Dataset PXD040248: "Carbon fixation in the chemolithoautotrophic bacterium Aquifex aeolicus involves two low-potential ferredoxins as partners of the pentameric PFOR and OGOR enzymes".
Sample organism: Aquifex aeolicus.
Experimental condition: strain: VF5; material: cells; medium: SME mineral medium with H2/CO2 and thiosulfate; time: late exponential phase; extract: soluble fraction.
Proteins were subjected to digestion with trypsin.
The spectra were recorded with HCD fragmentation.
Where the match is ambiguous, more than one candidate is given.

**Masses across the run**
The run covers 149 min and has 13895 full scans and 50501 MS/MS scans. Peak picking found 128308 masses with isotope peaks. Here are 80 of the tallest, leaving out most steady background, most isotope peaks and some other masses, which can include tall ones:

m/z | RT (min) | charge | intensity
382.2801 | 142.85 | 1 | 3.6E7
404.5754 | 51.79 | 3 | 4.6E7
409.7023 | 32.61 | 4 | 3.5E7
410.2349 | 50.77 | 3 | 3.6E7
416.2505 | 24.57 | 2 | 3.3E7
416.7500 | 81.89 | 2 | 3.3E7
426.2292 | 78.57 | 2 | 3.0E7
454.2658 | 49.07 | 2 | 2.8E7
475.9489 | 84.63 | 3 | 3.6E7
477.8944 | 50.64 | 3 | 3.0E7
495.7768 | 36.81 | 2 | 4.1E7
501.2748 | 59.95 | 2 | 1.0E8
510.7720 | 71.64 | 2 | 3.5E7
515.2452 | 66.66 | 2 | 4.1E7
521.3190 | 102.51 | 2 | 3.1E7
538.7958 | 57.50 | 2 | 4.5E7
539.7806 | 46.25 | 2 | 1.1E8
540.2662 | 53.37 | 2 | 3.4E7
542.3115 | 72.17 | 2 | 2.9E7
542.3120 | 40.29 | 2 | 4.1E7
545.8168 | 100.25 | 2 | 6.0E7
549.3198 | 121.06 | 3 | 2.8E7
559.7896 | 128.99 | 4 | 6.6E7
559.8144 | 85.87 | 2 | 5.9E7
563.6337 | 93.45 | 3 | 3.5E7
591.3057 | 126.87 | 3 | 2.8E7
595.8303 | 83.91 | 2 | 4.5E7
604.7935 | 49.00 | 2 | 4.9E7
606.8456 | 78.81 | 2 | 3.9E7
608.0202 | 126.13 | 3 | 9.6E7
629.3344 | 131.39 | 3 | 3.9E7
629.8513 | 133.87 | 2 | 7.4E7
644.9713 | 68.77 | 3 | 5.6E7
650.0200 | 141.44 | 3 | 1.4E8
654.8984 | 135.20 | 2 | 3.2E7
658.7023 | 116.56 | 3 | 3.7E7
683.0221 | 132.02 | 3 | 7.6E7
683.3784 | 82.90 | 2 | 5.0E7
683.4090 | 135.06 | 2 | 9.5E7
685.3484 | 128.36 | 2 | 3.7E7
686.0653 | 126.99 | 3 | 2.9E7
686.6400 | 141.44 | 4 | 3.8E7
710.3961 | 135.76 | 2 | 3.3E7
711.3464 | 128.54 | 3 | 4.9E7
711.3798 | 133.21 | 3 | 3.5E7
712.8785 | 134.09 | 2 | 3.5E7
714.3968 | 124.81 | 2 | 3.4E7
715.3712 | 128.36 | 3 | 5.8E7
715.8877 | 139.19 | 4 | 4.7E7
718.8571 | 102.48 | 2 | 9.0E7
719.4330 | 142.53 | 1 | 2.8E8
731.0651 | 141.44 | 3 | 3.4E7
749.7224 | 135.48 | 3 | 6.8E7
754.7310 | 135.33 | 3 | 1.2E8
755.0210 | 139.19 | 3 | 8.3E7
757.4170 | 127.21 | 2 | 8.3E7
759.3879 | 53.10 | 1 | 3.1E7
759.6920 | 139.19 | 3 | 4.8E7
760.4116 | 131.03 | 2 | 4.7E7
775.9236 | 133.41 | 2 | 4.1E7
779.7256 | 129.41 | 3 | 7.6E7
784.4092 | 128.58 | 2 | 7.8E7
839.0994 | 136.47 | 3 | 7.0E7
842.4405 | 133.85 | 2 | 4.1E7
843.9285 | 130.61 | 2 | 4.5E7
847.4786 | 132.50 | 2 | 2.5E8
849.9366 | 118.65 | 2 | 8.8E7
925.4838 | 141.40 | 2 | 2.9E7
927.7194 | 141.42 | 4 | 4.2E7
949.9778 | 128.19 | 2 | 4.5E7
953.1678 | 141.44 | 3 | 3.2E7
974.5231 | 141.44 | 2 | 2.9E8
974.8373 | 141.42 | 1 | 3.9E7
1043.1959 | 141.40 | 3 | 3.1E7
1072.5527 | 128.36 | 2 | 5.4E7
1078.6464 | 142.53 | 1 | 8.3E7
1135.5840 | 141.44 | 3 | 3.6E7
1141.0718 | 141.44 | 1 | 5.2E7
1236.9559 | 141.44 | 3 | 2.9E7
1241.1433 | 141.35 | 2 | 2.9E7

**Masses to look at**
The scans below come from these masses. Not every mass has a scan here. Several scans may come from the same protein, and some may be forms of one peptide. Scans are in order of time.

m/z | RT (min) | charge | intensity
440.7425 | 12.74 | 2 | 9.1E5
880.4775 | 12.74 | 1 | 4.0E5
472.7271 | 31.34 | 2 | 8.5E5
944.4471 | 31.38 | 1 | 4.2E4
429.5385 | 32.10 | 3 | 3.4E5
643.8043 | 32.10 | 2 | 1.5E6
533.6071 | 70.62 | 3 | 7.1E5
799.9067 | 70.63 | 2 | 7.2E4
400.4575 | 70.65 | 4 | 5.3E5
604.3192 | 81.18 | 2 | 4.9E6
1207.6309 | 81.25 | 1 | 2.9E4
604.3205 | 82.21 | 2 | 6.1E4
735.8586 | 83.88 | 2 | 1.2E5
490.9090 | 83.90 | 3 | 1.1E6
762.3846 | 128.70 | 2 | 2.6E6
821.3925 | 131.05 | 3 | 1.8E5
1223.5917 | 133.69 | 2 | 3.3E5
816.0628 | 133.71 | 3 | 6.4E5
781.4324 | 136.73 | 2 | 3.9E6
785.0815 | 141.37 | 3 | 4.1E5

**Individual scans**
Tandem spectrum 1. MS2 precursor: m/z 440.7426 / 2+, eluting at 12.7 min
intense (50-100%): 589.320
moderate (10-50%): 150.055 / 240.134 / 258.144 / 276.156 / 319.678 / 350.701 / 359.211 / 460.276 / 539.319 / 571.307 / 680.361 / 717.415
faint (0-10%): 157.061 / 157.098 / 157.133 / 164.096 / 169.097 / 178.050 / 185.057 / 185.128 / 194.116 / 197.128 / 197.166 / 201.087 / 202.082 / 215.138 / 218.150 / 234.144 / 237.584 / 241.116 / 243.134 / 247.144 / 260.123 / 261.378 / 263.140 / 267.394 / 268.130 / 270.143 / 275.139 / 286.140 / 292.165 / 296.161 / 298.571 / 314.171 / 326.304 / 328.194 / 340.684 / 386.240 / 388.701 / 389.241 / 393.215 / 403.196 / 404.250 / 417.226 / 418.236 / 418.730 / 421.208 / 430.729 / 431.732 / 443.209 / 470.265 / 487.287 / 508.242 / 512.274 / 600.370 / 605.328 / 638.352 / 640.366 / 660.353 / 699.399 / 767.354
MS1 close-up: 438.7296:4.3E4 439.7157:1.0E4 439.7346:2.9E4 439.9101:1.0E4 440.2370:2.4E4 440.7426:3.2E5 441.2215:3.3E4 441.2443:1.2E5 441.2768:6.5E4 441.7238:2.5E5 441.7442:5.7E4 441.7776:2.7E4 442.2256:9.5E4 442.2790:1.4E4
Best hit: YKEALEK
Match probability: 99%
Identified fragments: internal AL-CO = 157.133, internal AL = 185.128, internal EA = 201.087, internal LE-CO = 215.138, internal LE = 243.134, y2-H2O = 258.144, b2-NH3 = 275.139, y2 = 276.156, b2 = 292.165, internal EAL-H2O = 296.161, internal EAL = 314.171, y6-NH3(2+) = 350.701, y6(2+) = 359.211, y3 = 389.241, a3 = 393.215, b3-H2O = 403.196, b3 = 421.208, y4 = 460.276, y5-H2O = 571.307, y5 = 589.320, b5 = 605.328, y6-H2O = 699.399, y6 = 717.415

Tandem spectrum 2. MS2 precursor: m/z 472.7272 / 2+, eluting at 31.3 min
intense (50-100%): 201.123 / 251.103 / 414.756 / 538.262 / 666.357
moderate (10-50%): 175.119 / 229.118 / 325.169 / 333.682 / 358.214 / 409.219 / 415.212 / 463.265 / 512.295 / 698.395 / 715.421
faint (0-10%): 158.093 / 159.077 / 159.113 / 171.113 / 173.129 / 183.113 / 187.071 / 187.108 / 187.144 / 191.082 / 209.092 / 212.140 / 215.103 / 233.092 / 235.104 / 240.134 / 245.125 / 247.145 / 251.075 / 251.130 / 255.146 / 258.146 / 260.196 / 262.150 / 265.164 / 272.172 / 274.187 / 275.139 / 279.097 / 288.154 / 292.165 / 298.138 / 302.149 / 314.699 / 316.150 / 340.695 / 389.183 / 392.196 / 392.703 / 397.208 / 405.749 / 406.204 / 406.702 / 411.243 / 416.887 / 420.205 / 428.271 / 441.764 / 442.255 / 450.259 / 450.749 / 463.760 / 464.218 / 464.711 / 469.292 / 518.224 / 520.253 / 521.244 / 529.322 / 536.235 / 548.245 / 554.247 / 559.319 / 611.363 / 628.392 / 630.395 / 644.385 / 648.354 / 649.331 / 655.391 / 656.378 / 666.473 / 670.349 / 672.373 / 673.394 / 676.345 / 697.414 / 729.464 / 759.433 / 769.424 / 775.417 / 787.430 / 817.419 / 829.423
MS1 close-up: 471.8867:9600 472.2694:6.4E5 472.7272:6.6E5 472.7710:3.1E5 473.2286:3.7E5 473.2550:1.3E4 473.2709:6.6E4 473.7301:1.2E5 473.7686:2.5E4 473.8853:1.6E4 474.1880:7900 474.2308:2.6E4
Best hit: DYKEFSR
Match probability: 99%
Identified fragments: y1-NH3 = 158.093, y1 = 175.119, internal KE-H2O = 240.134, y2-NH3 = 245.125, a2 = 251.103, internal KE = 258.146, y2 = 262.150, b2 = 279.097, internal YK = 292.165, y5-NH3(2+) = 325.169, y5(2+) = 333.682, b3-H2O = 389.183, y3-NH3 = 392.196, y6-H2O(2+) = 406.204, y6-NH3(2+) = 406.702, y3 = 409.219, y6(2+) = 415.212, p-NH3(2+) = 464.218, b4-H2O = 518.224, y4-H2O = 520.253, b4 = 536.235, y4 = 538.262, y5-NH3 = 649.331, y5 = 666.357, y6 = 829.423
Probable second peptide in the scan: DLSVTRPR [z=2] - b2 = 229.118, y2 = 272.172, b3 = 316.150, y3 = 428.271, y4 = 529.322, y5 = 628.392, y6 = 715.421, b7 = 769.424

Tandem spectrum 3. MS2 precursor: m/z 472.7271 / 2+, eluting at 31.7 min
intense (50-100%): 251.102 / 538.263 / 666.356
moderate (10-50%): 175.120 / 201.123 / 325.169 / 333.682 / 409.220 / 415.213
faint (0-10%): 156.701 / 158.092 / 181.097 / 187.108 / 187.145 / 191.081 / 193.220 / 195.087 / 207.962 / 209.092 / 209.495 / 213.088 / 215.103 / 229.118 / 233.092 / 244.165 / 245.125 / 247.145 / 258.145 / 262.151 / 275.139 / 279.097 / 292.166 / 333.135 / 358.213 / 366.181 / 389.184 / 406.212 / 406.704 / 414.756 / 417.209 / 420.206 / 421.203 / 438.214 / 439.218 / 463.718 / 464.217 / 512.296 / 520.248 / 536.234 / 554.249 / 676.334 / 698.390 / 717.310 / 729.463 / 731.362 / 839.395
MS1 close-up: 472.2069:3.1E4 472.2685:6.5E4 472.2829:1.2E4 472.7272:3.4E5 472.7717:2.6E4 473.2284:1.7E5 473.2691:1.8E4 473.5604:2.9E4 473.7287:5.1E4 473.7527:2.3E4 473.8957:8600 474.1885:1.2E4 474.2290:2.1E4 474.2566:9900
Same precursor as scan 2 and at about the same time. Recurring here: scan 2's b4, y1, y2, y3, y4, y5, y5(2+) and y6(2+).
Best hit: DYKEFSR
Match probability: 99%
Identified fragments: y1-NH3 = 158.092, y1 = 175.120, y2-NH3 = 245.125, a2 = 251.102, internal KE = 258.145, y2 = 262.151, b2 = 279.097, internal YK = 292.166, y5-NH3(2+) = 325.169, y5(2+) = 333.682, b3-H2O = 389.184, y6-H2O(2+) = 406.212, y6-NH3(2+) = 406.704, y3 = 409.220, y6(2+) = 415.213, p-H2O(2+) = 463.718, p-NH3(2+) = 464.217, y4-H2O = 520.248, b4 = 536.234, y4 = 538.263, y5 = 666.356

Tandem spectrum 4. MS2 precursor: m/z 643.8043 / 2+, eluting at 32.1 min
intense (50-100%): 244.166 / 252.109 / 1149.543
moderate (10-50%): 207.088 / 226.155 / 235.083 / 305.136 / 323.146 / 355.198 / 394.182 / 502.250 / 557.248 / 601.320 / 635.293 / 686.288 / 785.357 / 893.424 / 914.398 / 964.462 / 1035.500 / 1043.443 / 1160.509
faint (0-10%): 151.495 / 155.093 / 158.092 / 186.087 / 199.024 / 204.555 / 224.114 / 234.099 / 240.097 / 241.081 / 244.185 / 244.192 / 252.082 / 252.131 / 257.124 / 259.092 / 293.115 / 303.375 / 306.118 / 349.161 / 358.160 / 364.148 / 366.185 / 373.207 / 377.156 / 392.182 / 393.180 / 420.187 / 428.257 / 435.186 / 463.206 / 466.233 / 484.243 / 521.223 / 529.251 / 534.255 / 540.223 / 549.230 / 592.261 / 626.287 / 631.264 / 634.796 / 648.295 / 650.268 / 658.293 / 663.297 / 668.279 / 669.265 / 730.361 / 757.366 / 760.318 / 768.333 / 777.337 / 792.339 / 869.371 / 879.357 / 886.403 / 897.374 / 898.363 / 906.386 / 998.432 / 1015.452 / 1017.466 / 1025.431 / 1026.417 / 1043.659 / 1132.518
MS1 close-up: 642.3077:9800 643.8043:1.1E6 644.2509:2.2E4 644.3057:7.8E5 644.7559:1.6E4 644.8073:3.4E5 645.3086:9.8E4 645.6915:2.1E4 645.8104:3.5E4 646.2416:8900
Best hit: HNAAYEVEEPK
Match probability: 99%
Identified fragments: internal NA-CO = 158.092, internal NA = 186.087, a2 = 224.114, y2-H2O = 226.155, b2-H2O = 234.099, b2-NH3 = 235.083, internal EE-H2O = 241.081, y2 = 244.166, b2 = 252.109, internal NAA = 257.124, internal EE = 259.092, internal YE = 293.115, b3-H2O = 305.136, b3-NH3 = 306.118, b3 = 323.146, y3-H2O = 355.198, internal EVE = 358.160, internal AYE = 364.148, a4 = 366.185, y3 = 373.207, b4-NH3 = 377.156, internal YEV = 392.182, b7(2+) = 393.180, b4 = 394.182, internal NAAY = 420.187, internal AAYE = 435.186, y4-H2O = 484.243, y4 = 502.250, internal YEVE = 521.223, a5 = 529.251, b5-NH3 = 540.223, b5 = 557.248, y5 = 601.320, p-H2O(2+) = 634.796, p-NH3(2+) = 635.293, a6 = 658.293, b6-H2O = 668.279, b6-NH3 = 669.265, b6 = 686.288, y6 = 730.361, a7 = 757.366, b7-NH3 = 768.333, b7 = 785.357, a8 = 886.403, y7 = 893.424, b8-NH3 = 897.374, b8 = 914.398, y8 = 964.462, a9 = 1015.452, b9-H2O = 1025.431, b9-NH3 = 1026.417, y9 = 1035.500, b9 = 1043.443, y10-NH3 = 1132.518, y10 = 1149.543

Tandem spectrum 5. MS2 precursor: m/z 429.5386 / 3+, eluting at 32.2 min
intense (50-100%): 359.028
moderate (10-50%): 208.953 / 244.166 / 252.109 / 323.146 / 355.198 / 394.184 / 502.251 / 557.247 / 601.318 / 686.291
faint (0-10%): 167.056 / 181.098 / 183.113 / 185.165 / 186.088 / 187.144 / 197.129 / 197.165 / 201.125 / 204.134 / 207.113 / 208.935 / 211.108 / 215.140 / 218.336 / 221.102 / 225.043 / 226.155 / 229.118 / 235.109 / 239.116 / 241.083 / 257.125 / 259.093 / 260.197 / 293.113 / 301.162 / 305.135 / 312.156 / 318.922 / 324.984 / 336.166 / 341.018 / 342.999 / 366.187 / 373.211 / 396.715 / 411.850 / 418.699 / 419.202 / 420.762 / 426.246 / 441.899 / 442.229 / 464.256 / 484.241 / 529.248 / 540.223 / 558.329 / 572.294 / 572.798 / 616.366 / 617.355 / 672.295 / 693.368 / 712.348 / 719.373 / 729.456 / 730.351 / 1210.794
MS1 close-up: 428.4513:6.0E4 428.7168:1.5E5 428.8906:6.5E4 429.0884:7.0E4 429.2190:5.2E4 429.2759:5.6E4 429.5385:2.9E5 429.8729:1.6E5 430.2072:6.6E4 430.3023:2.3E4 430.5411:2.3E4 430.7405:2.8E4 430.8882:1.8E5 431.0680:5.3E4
Same neutral mass as scan 4, at another charge and at about the same time. The peaks in common include that scan's b3, b4, b5, b6, y2, y3, y4 and y5.
Best hit: HNAAYEVEEPK
Match probability: 99%
Identified fragments: internal NA = 186.088, internal EV-CO = 201.125, internal AY-CO = 207.113, internal EV-H2O = 211.108, y2-H2O = 226.155, internal EV = 229.118, internal AY = 235.109, internal EE-H2O = 241.083, y2 = 244.166, b2 = 252.109, internal NAA = 257.125, internal EE = 259.093, internal YE = 293.113, y5(2+) = 301.162, b3-H2O = 305.135, b3 = 323.146, y3-H2O = 355.198, a4 = 366.187, y3 = 373.211, b4 = 394.184, y4-H2O = 484.241, y4 = 502.251, a5 = 529.248, b5-NH3 = 540.223, b5 = 557.247, y5 = 601.318, b6 = 686.291, y6-H2O = 712.348

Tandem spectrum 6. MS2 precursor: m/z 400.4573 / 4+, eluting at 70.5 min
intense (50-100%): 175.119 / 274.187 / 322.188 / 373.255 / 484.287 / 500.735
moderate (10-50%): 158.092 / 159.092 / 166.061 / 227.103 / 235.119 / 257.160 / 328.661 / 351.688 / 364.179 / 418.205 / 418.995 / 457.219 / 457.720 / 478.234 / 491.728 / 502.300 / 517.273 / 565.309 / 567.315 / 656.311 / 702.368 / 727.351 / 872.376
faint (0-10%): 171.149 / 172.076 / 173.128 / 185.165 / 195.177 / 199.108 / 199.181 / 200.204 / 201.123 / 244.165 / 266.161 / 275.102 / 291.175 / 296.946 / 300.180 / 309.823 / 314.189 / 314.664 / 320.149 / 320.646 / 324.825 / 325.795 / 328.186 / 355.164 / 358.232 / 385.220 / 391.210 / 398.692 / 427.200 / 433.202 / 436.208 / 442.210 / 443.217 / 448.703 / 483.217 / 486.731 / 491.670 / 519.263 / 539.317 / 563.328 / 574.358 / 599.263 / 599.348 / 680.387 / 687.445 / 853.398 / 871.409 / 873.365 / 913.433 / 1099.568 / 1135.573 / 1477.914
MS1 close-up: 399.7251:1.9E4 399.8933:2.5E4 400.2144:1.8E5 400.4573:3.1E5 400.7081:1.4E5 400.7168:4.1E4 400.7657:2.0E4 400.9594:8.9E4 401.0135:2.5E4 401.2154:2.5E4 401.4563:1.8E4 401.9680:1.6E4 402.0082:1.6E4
Best hit: KGGEFHAWSPEVVR
Match probability: 99%
Identified fragments: y1-NH3 = 158.092, immonium W = 159.092, y1 = 175.119, internal PE-CO = 199.108, internal PE = 227.103, y2-NH3 = 257.160, y2 = 274.187, y5-H2O(2+) = 291.175, y5(2+) = 300.180, b6-NH3(2+) = 320.149, internal EVV = 328.186, b6(2+) = 328.661, b4-NH3 = 355.164, b7(2+) = 364.179, y3 = 373.255, internal AWSP = 442.210, b8-NH3(2+) = 448.703, b8(2+) = 457.219, b8(2+) M+1 = 457.720, y4-H2O = 484.287, b9-H2O(2+) = 491.728, b9(2+) = 500.735, y4 = 502.300, y5 = 599.348, b6 = 656.311, b7 = 727.351, b8 = 913.433

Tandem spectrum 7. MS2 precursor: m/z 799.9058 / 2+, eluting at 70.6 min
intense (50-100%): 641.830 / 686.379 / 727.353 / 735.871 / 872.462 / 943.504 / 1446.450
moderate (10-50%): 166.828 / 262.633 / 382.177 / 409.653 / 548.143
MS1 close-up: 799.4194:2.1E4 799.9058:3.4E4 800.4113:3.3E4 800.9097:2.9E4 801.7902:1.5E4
Best hit: KGGEFHAWSPEVVR
Match probability: 90%
Identified fragments: y6 = 686.379, b7 = 727.353, y13(2+) = 735.871, y7 = 872.462, y8 = 943.504

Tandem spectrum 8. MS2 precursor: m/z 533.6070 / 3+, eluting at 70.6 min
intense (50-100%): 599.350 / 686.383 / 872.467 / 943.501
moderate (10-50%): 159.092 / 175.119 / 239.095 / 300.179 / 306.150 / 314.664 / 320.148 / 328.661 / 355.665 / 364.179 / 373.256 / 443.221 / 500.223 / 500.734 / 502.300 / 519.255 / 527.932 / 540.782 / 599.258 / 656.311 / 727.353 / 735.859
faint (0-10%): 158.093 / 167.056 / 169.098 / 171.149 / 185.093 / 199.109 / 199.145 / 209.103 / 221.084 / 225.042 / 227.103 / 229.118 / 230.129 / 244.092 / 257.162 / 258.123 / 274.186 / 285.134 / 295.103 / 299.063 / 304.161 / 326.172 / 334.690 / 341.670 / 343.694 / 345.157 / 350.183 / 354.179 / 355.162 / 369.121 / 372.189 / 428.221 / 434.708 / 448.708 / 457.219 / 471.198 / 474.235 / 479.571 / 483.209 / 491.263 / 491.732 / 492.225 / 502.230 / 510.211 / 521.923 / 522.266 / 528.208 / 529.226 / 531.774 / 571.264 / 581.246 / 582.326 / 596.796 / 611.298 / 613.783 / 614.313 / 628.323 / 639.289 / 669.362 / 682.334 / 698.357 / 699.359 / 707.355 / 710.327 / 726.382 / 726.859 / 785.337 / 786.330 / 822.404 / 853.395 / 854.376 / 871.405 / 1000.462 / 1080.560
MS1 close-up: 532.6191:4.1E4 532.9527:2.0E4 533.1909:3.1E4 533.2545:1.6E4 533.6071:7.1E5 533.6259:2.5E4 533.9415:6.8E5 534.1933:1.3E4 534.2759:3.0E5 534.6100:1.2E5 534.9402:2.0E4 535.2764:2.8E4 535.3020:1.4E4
Same neutral mass as scan 6, at another charge and at about the same time. Shared peaks include scan 6's b8(2+), b9(2+), y1, y2, y3, y4, y5 and y5(2+).
Best hit: KGGEFHAWSPEVVR
Match probability: 99%
Identified fragments: y1-NH3 = 158.093, immonium W = 159.092, b2-NH3 = 169.098, internal VV-CO = 171.149, y1 = 175.119, internal SP = 185.093, internal PE-CO = 199.109, internal VV = 199.145, internal HA = 209.103, internal PE = 227.103, internal EV = 229.118, internal AW-CO = 230.129, internal GGE = 244.092, y2-NH3 = 257.162, internal AW = 258.123, y2 = 274.186, internal FH = 285.134, y5(2+) = 300.179, b6-NH3(2+) = 320.148, internal PEV = 326.172, b6(2+) = 328.661, y6-H2O(2+) = 334.690, y6(2+) = 343.694, internal AWS = 345.157, b4-H2O = 354.179, b4-NH3 = 355.162, b7-NH3(2+) = 355.665, b7(2+) = 364.179, b4 = 372.189, y3 = 373.256, y7-NH3(2+) = 428.221, b8-NH3(2+) = 448.708, b8(2+) = 457.219, internal GEFH = 471.198, a5 = 491.263, b9-H2O(2+) = 491.732, b9-NH3(2+) = 492.225, b9(2+) = 500.734, b5-NH3 = 502.230, y4 = 502.300, b5 = 519.255, p-NH3(3+) = 527.932, y9-H2O(2+) = 531.774, y9(2+) = 540.782, y5-NH3 = 582.326, y5 = 599.350, b11(2+) = 613.783, y10(2+) = 614.313, a6 = 628.323, b6-NH3 = 639.289, b6 = 656.311, y6-NH3 = 669.362, y6 = 686.383, a7 = 699.359, y12(2+) = 707.355, b7-NH3 = 710.327, y13-H2O(2+) = 726.859, b7 = 727.353, y13(2+) = 735.859, y7 = 872.467, y8 = 943.501, b9 = 1000.462, y9 = 1080.560

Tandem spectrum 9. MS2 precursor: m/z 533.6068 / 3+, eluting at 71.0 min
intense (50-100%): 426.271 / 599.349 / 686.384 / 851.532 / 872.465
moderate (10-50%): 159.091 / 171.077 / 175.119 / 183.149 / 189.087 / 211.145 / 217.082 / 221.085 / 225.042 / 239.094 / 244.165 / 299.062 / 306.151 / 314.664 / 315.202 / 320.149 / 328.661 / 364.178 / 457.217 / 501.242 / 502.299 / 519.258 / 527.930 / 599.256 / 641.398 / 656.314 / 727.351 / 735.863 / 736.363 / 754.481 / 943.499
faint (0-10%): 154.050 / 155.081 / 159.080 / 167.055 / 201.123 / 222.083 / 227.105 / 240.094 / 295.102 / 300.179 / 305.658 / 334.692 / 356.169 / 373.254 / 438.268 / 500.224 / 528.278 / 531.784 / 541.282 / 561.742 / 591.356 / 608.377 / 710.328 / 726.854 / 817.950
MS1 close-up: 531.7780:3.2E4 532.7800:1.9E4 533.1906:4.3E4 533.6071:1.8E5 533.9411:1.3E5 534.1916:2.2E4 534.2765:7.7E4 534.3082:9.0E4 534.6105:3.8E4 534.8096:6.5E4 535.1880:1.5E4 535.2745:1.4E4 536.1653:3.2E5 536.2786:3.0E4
The same precursor as scan 8 and at about the same time. Shared peaks include that scan's y3, y4, y5, y5(2+), y6, y7, y8 and y13(2+).
Best hit: KGGEFHAWSPEVVR
Match probability: 99%
Identified fragments: immonium W = 159.091, y1 = 175.119, internal PE = 227.105, y5(2+) = 300.179, b6-NH3(2+) = 320.149, b6(2+) = 328.661, y6-H2O(2+) = 334.692, internal FHA = 356.169, b7(2+) = 364.178, y3 = 373.254, b8(2+) = 457.217, b5-H2O = 501.242, y4 = 502.299, b5 = 519.258, p-NH3(3+) = 527.930, y9-H2O(2+) = 531.784, y5 = 599.349, b6 = 656.314, y6 = 686.384, b7-NH3 = 710.328, y13-H2O(2+) = 726.854, b7 = 727.351, y13(2+) = 735.863, y13(2+) M+1 = 736.363, y7 = 872.465, y8 = 943.499

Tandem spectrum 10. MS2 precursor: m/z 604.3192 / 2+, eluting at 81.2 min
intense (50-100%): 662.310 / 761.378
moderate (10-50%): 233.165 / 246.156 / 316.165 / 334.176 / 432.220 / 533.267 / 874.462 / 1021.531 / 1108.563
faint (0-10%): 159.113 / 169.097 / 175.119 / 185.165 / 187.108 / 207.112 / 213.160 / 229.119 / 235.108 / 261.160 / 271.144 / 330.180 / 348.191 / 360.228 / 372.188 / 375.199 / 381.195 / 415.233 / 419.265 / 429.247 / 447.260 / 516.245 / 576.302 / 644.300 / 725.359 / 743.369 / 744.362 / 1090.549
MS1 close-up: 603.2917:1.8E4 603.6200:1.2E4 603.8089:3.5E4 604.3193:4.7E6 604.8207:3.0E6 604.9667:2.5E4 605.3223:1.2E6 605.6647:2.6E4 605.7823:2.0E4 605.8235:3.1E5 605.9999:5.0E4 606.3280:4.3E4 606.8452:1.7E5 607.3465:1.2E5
Best hit: VSFIVETGEAR
Match probability: 99%
Identified fragments: a2 = 159.113, b2-H2O = 169.097, y1 = 175.119, internal IV-CO = 185.165, b2 = 187.108, internal SF-CO = 207.112, internal IV = 213.160, internal VE = 229.119, internal FI-CO = 233.165, internal SF = 235.108, y2 = 246.156, internal FI = 261.160, b3-H2O = 316.165, internal SFI-H2O = 330.180, b3 = 334.176, internal SFI = 348.191, internal FIV = 360.228, y7-H2O(2+) = 372.188, y3 = 375.199, y7(2+) = 381.195, a4 = 419.265, b4-H2O = 429.247, y4 = 432.220, b4 = 447.260, y5-NH3 = 516.245, y5 = 533.267, y6-H2O = 644.300, y6 = 662.310, y7-H2O = 743.369, y7 = 761.378, y8 = 874.462, y9 = 1021.531, y10-H2O = 1090.549, y10 = 1108.563

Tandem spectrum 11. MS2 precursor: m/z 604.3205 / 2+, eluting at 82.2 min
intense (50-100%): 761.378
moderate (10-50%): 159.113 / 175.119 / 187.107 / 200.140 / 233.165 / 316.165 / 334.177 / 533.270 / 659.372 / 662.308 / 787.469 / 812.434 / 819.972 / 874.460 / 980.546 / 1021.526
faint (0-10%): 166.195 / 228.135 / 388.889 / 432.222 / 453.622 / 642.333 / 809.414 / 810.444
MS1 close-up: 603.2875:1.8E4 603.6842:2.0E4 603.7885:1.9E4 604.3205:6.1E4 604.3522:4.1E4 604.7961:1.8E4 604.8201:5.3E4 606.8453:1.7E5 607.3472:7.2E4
The same precursor as scan 10. Recurring here: that scan's b3, y1, y4, y5, y6, y7, y8 and y9.
Best hit: VSFIVETGEAR
Match probability: 99%
Identified fragments: a2 = 159.113, y1 = 175.119, b2 = 187.107, b3-H2O = 316.165, b3 = 334.177, y4 = 432.222, y5 = 533.270, y6 = 662.308, y7 = 761.378, y8 = 874.460, y9 = 1021.526

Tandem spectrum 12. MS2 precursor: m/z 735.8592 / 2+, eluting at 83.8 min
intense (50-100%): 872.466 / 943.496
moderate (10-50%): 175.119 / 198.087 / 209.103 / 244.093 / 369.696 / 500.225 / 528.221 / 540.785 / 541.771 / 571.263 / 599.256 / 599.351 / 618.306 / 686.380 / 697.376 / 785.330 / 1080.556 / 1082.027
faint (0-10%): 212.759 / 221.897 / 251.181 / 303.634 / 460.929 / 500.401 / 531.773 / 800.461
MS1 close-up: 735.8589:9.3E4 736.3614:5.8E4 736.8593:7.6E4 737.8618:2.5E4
Against scan 7, the neutral mass is about 128.09 Da lighter. Shared peaks include that scan's y6, y7 and y8. Shifted by that mass: scan 7's b7 to 599.256 (b6 here).
Best hit: GGEFHAWSPEVVR
Match probability: 99%
Identified fragments: y1 = 175.119, internal HA = 209.103, b3 = 244.093, a5 = 500.225, b5 = 528.221, y9-H2O(2+) = 531.773, y9(2+) = 540.785, a6 = 571.263, b6 = 599.256, y5 = 599.351, y6 = 686.380, b7 = 785.330, y7 = 872.466, y8 = 943.496, y9 = 1080.556

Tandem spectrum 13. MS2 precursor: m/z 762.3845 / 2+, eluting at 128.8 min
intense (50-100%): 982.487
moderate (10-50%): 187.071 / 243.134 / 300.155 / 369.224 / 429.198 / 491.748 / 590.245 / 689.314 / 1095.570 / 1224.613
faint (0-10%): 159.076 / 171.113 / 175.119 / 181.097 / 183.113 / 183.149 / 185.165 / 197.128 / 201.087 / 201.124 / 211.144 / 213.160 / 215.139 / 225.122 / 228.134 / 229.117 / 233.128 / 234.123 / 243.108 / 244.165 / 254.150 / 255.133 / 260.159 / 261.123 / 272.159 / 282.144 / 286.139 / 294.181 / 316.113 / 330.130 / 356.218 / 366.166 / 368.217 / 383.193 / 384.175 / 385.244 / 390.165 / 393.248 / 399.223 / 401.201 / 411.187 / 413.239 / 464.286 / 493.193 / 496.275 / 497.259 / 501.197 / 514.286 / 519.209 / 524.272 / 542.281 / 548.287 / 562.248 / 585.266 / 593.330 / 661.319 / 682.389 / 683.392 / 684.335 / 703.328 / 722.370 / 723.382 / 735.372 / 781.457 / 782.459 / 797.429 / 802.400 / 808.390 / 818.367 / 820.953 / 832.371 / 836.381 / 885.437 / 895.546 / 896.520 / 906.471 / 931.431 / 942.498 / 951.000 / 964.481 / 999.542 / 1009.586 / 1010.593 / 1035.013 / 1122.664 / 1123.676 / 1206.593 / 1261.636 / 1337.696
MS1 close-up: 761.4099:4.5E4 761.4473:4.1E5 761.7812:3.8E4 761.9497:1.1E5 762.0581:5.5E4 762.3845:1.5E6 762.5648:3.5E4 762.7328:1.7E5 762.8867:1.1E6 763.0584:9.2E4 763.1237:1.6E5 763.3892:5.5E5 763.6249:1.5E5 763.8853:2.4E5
Best hit: GEIELPYEEAVFK
Match probability: 99%
Identified fragments: a2 = 159.076, internal AV = 171.113, internal LP-CO = 183.149, b2 = 187.071, internal EA = 201.087, internal LP = 211.144, internal EI-CO = 215.139, internal EI-H2O = 225.122, internal PY-CO = 233.128, internal EI = 243.134, internal PY = 261.123, a3 = 272.159, b3-H2O = 282.144, y2 = 294.181, b3 = 300.155, internal EEA = 330.130, internal IEL = 356.218, internal PYE = 390.165, y3 = 393.248, a4 = 401.201, b4-H2O = 411.187, b4 = 429.198, y4 = 464.286, y8(2+) = 491.748, internal YEEA = 493.193, a5 = 514.286, internal PYEE = 519.209, b5-H2O = 524.272, b5 = 542.281, y9(2+) = 548.287, internal PYEEA = 590.245, y5 = 593.330, internal PYEEAV = 689.314, y6 = 722.370, b7 = 802.400, y7 = 885.437, b8 = 931.431, y8-H2O = 964.481, y8 = 982.487, y9 = 1095.570, y10-H2O = 1206.593, y10 = 1224.613, y11 = 1337.696

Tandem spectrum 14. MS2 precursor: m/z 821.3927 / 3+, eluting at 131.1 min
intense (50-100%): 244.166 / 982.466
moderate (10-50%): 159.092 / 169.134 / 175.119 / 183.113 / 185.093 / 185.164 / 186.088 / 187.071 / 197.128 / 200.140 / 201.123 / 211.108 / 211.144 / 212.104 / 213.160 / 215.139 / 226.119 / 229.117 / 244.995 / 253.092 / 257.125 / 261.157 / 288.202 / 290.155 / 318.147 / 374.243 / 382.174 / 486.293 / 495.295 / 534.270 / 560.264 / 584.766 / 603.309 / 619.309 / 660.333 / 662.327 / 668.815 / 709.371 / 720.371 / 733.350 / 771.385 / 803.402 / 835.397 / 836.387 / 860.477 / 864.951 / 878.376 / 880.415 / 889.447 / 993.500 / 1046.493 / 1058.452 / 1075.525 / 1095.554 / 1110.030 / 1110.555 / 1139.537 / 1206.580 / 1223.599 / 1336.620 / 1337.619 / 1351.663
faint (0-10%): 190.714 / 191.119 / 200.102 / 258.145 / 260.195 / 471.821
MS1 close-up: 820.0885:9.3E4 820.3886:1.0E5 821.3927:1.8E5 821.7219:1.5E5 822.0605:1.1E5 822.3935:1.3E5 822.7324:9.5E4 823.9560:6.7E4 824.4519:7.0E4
Best hit: M[Oxidation]GISTLNSYQGAQIFDSVC[Carbamidomethyl]LNK
Match probability: 99%
Identified fragments: internal QGA = 257.125, internal GIS = 258.145, y2 = 261.157, a3 = 290.155, b3 = 318.147, y3 = 374.243, y4 = 534.270, y10-H2O(2+) = 603.309, b6 = 619.309, y6 = 720.371, b7 = 733.350, y7 = 835.397, y8 = 982.466, y9 = 1095.554, y10-NH3 = 1206.580, y10 = 1223.599, y12 = 1351.663

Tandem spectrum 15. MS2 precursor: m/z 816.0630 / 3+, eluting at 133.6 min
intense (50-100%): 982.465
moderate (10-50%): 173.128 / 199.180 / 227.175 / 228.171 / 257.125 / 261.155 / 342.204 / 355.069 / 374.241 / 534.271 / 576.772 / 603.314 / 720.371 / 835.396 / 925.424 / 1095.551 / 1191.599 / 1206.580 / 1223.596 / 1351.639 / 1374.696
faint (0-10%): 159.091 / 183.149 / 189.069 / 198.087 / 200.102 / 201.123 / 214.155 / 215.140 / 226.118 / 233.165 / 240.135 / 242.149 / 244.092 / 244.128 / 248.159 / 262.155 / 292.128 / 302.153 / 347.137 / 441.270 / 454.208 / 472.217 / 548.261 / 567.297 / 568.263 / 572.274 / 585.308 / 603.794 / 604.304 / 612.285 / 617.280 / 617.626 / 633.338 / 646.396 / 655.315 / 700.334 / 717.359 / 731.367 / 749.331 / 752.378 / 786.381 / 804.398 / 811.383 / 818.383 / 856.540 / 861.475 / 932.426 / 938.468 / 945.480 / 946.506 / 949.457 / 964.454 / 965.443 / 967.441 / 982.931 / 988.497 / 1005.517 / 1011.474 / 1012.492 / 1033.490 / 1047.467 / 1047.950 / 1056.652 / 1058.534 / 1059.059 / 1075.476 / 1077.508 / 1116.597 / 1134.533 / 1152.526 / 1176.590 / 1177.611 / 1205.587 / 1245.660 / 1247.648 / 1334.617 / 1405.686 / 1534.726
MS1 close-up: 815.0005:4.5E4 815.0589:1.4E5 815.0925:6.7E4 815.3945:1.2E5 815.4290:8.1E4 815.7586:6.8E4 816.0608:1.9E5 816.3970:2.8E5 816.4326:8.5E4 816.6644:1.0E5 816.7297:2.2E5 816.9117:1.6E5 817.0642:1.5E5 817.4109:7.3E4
Relative to scan 14, the neutral mass is about 15.99 Da lighter. Shared peaks include scan 14's y2, y3, y4, y6, y7, y8 and y9. Moved by the same mass: that scan's b3 to 302.153, b6 to 603.314, b7 to 717.359.
Best hit: MGISTLNSYQGAQIFDSVC[Carbamidomethyl]LNK
Match probability: 99%
Identified fragments: internal IS-CO = 173.128, b2 = 189.069, internal AQ = 200.102, internal IS = 201.123, internal QI-CO = 214.155, internal TL = 215.140, internal QI = 242.149, y2-NH3 = 244.128, internal QGA = 257.125, y2 = 261.155, internal YQ = 292.128, b3 = 302.153, internal SVC[Carbamidomethyl] = 347.137, y3 = 374.241, b5-H2O = 472.217, y4 = 534.271, b6-H2O = 585.308, b6 = 603.314, y10-NH3(2+) = 603.794, y5 = 633.338, b7-NH3 = 700.334, b7 = 717.359, y6 = 720.371, y13-H2O(2+) = 731.367, b8-H2O = 786.381, b8 = 804.398, y7 = 835.396, y8-H2O = 964.454, y8-NH3 = 965.443, y8 = 982.465, b10-H2O = 1077.508, y9 = 1095.551, b11-H2O = 1134.533, b11 = 1152.526, y10-H2O = 1205.587, y10-NH3 = 1206.580, p(2+) = 1223.596, b13-NH3 = 1334.617, b13 = 1351.639

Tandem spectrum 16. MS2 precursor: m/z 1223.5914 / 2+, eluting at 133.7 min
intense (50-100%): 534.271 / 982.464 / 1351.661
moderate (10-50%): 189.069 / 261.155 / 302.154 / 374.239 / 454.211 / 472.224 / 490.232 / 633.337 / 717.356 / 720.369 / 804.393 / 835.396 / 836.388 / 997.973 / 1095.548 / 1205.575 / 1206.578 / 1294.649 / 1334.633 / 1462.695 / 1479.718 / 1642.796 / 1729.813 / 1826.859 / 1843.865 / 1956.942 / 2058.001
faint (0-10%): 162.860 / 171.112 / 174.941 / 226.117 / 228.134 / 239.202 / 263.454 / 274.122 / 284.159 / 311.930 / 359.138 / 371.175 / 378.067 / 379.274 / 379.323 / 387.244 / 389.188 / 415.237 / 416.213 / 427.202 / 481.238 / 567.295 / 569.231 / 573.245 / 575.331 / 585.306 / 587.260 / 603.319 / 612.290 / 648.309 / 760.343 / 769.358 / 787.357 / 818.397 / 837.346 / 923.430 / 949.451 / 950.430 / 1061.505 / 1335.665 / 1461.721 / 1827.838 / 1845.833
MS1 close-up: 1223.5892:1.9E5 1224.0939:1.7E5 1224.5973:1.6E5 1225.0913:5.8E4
Same neutral mass as scan 15, at another charge and at about the same time. Recurring here: that scan's y2, y3, y4, y5, y6, y7, y8 and y9.
Best hit: MGISTLNSYQGAQIFDSVC[Carbamidomethyl]LNK
Match probability: 99%
Identified fragments: internal GI = 171.112, b2 = 189.069, internal LN = 228.134, y2 = 261.155, internal C[Carbamidomethyl]L = 274.122, b3 = 302.154, b4-H2O = 371.175, y3 = 374.239, b4 = 389.188, internal STLN = 416.213, b5-H2O = 472.224, b5 = 490.232, y4 = 534.271, b6-H2O = 585.306, b6 = 603.319, y5 = 633.337, b7 = 717.356, y6 = 720.369, b8-NH3 = 787.357, b8 = 804.393, y7 = 835.396, b9-H2O = 949.451, b9-NH3 = 950.430, y8 = 982.464, y9 = 1095.548, b12-H2O = 1205.575, y10-NH3 = 1206.578, y11 = 1294.649, y12-NH3 = 1334.633, y12 = 1351.661, y13-H2O = 1461.721, y13-NH3 = 1462.695, y13 = 1479.718, y14 = 1642.796, y15 = 1729.813, y16-NH3 = 1826.859, y16 = 1843.865, y17 = 1956.942, y18 = 2058.001

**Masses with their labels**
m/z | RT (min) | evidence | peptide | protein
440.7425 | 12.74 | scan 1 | YKEALEK | gltB
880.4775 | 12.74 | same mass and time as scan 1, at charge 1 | YKEALEK | gltB
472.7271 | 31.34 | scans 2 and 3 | DYKEFSR | gltB
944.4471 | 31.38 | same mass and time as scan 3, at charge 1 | DYKEFSR | gltB
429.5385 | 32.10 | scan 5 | HNAAYEVEEPK | gltB
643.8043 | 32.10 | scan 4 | HNAAYEVEEPK | gltB
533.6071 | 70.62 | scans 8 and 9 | KGGEFHAWSPEVVR | gltB
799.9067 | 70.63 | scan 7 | KGGEFHAWSPEVVR | gltB
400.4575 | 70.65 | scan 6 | KGGEFHAWSPEVVR | gltB
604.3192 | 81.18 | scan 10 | VSFIVETGEAR | gltB
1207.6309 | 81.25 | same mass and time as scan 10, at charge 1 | VSFIVETGEAR | gltB
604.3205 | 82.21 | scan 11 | VSFIVETGEAR | gltB
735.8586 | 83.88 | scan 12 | GGEFHAWSPEVVR | gltB
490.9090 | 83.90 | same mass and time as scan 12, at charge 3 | GGEFHAWSPEVVR | gltB
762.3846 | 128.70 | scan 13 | GEIELPYEEAVFK | gltB
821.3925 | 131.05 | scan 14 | M[Oxidation]GISTLNSYQGAQIFDSVC[Carbamidomethyl]LNK | gltB
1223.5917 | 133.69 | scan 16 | MGISTLNSYQGAQIFDSVC[Carbamidomethyl]LNK | gltB
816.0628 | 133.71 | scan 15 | MGISTLNSYQGAQIFDSVC[Carbamidomethyl]LNK | gltB
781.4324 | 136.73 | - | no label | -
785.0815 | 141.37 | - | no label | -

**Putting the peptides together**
- Scans 1, 2, 3, 4, 5, 6, 7, 8, 9, 10, 11, 12, 13, 14, 15 and 16: 8 peptides of Glutamate synthase [NADPH] large chain (gltB, O67512). These scans cover residues 662-672, 704-723, 732-753, 783-793, 804-817 and 830-836 of its 1493 residues.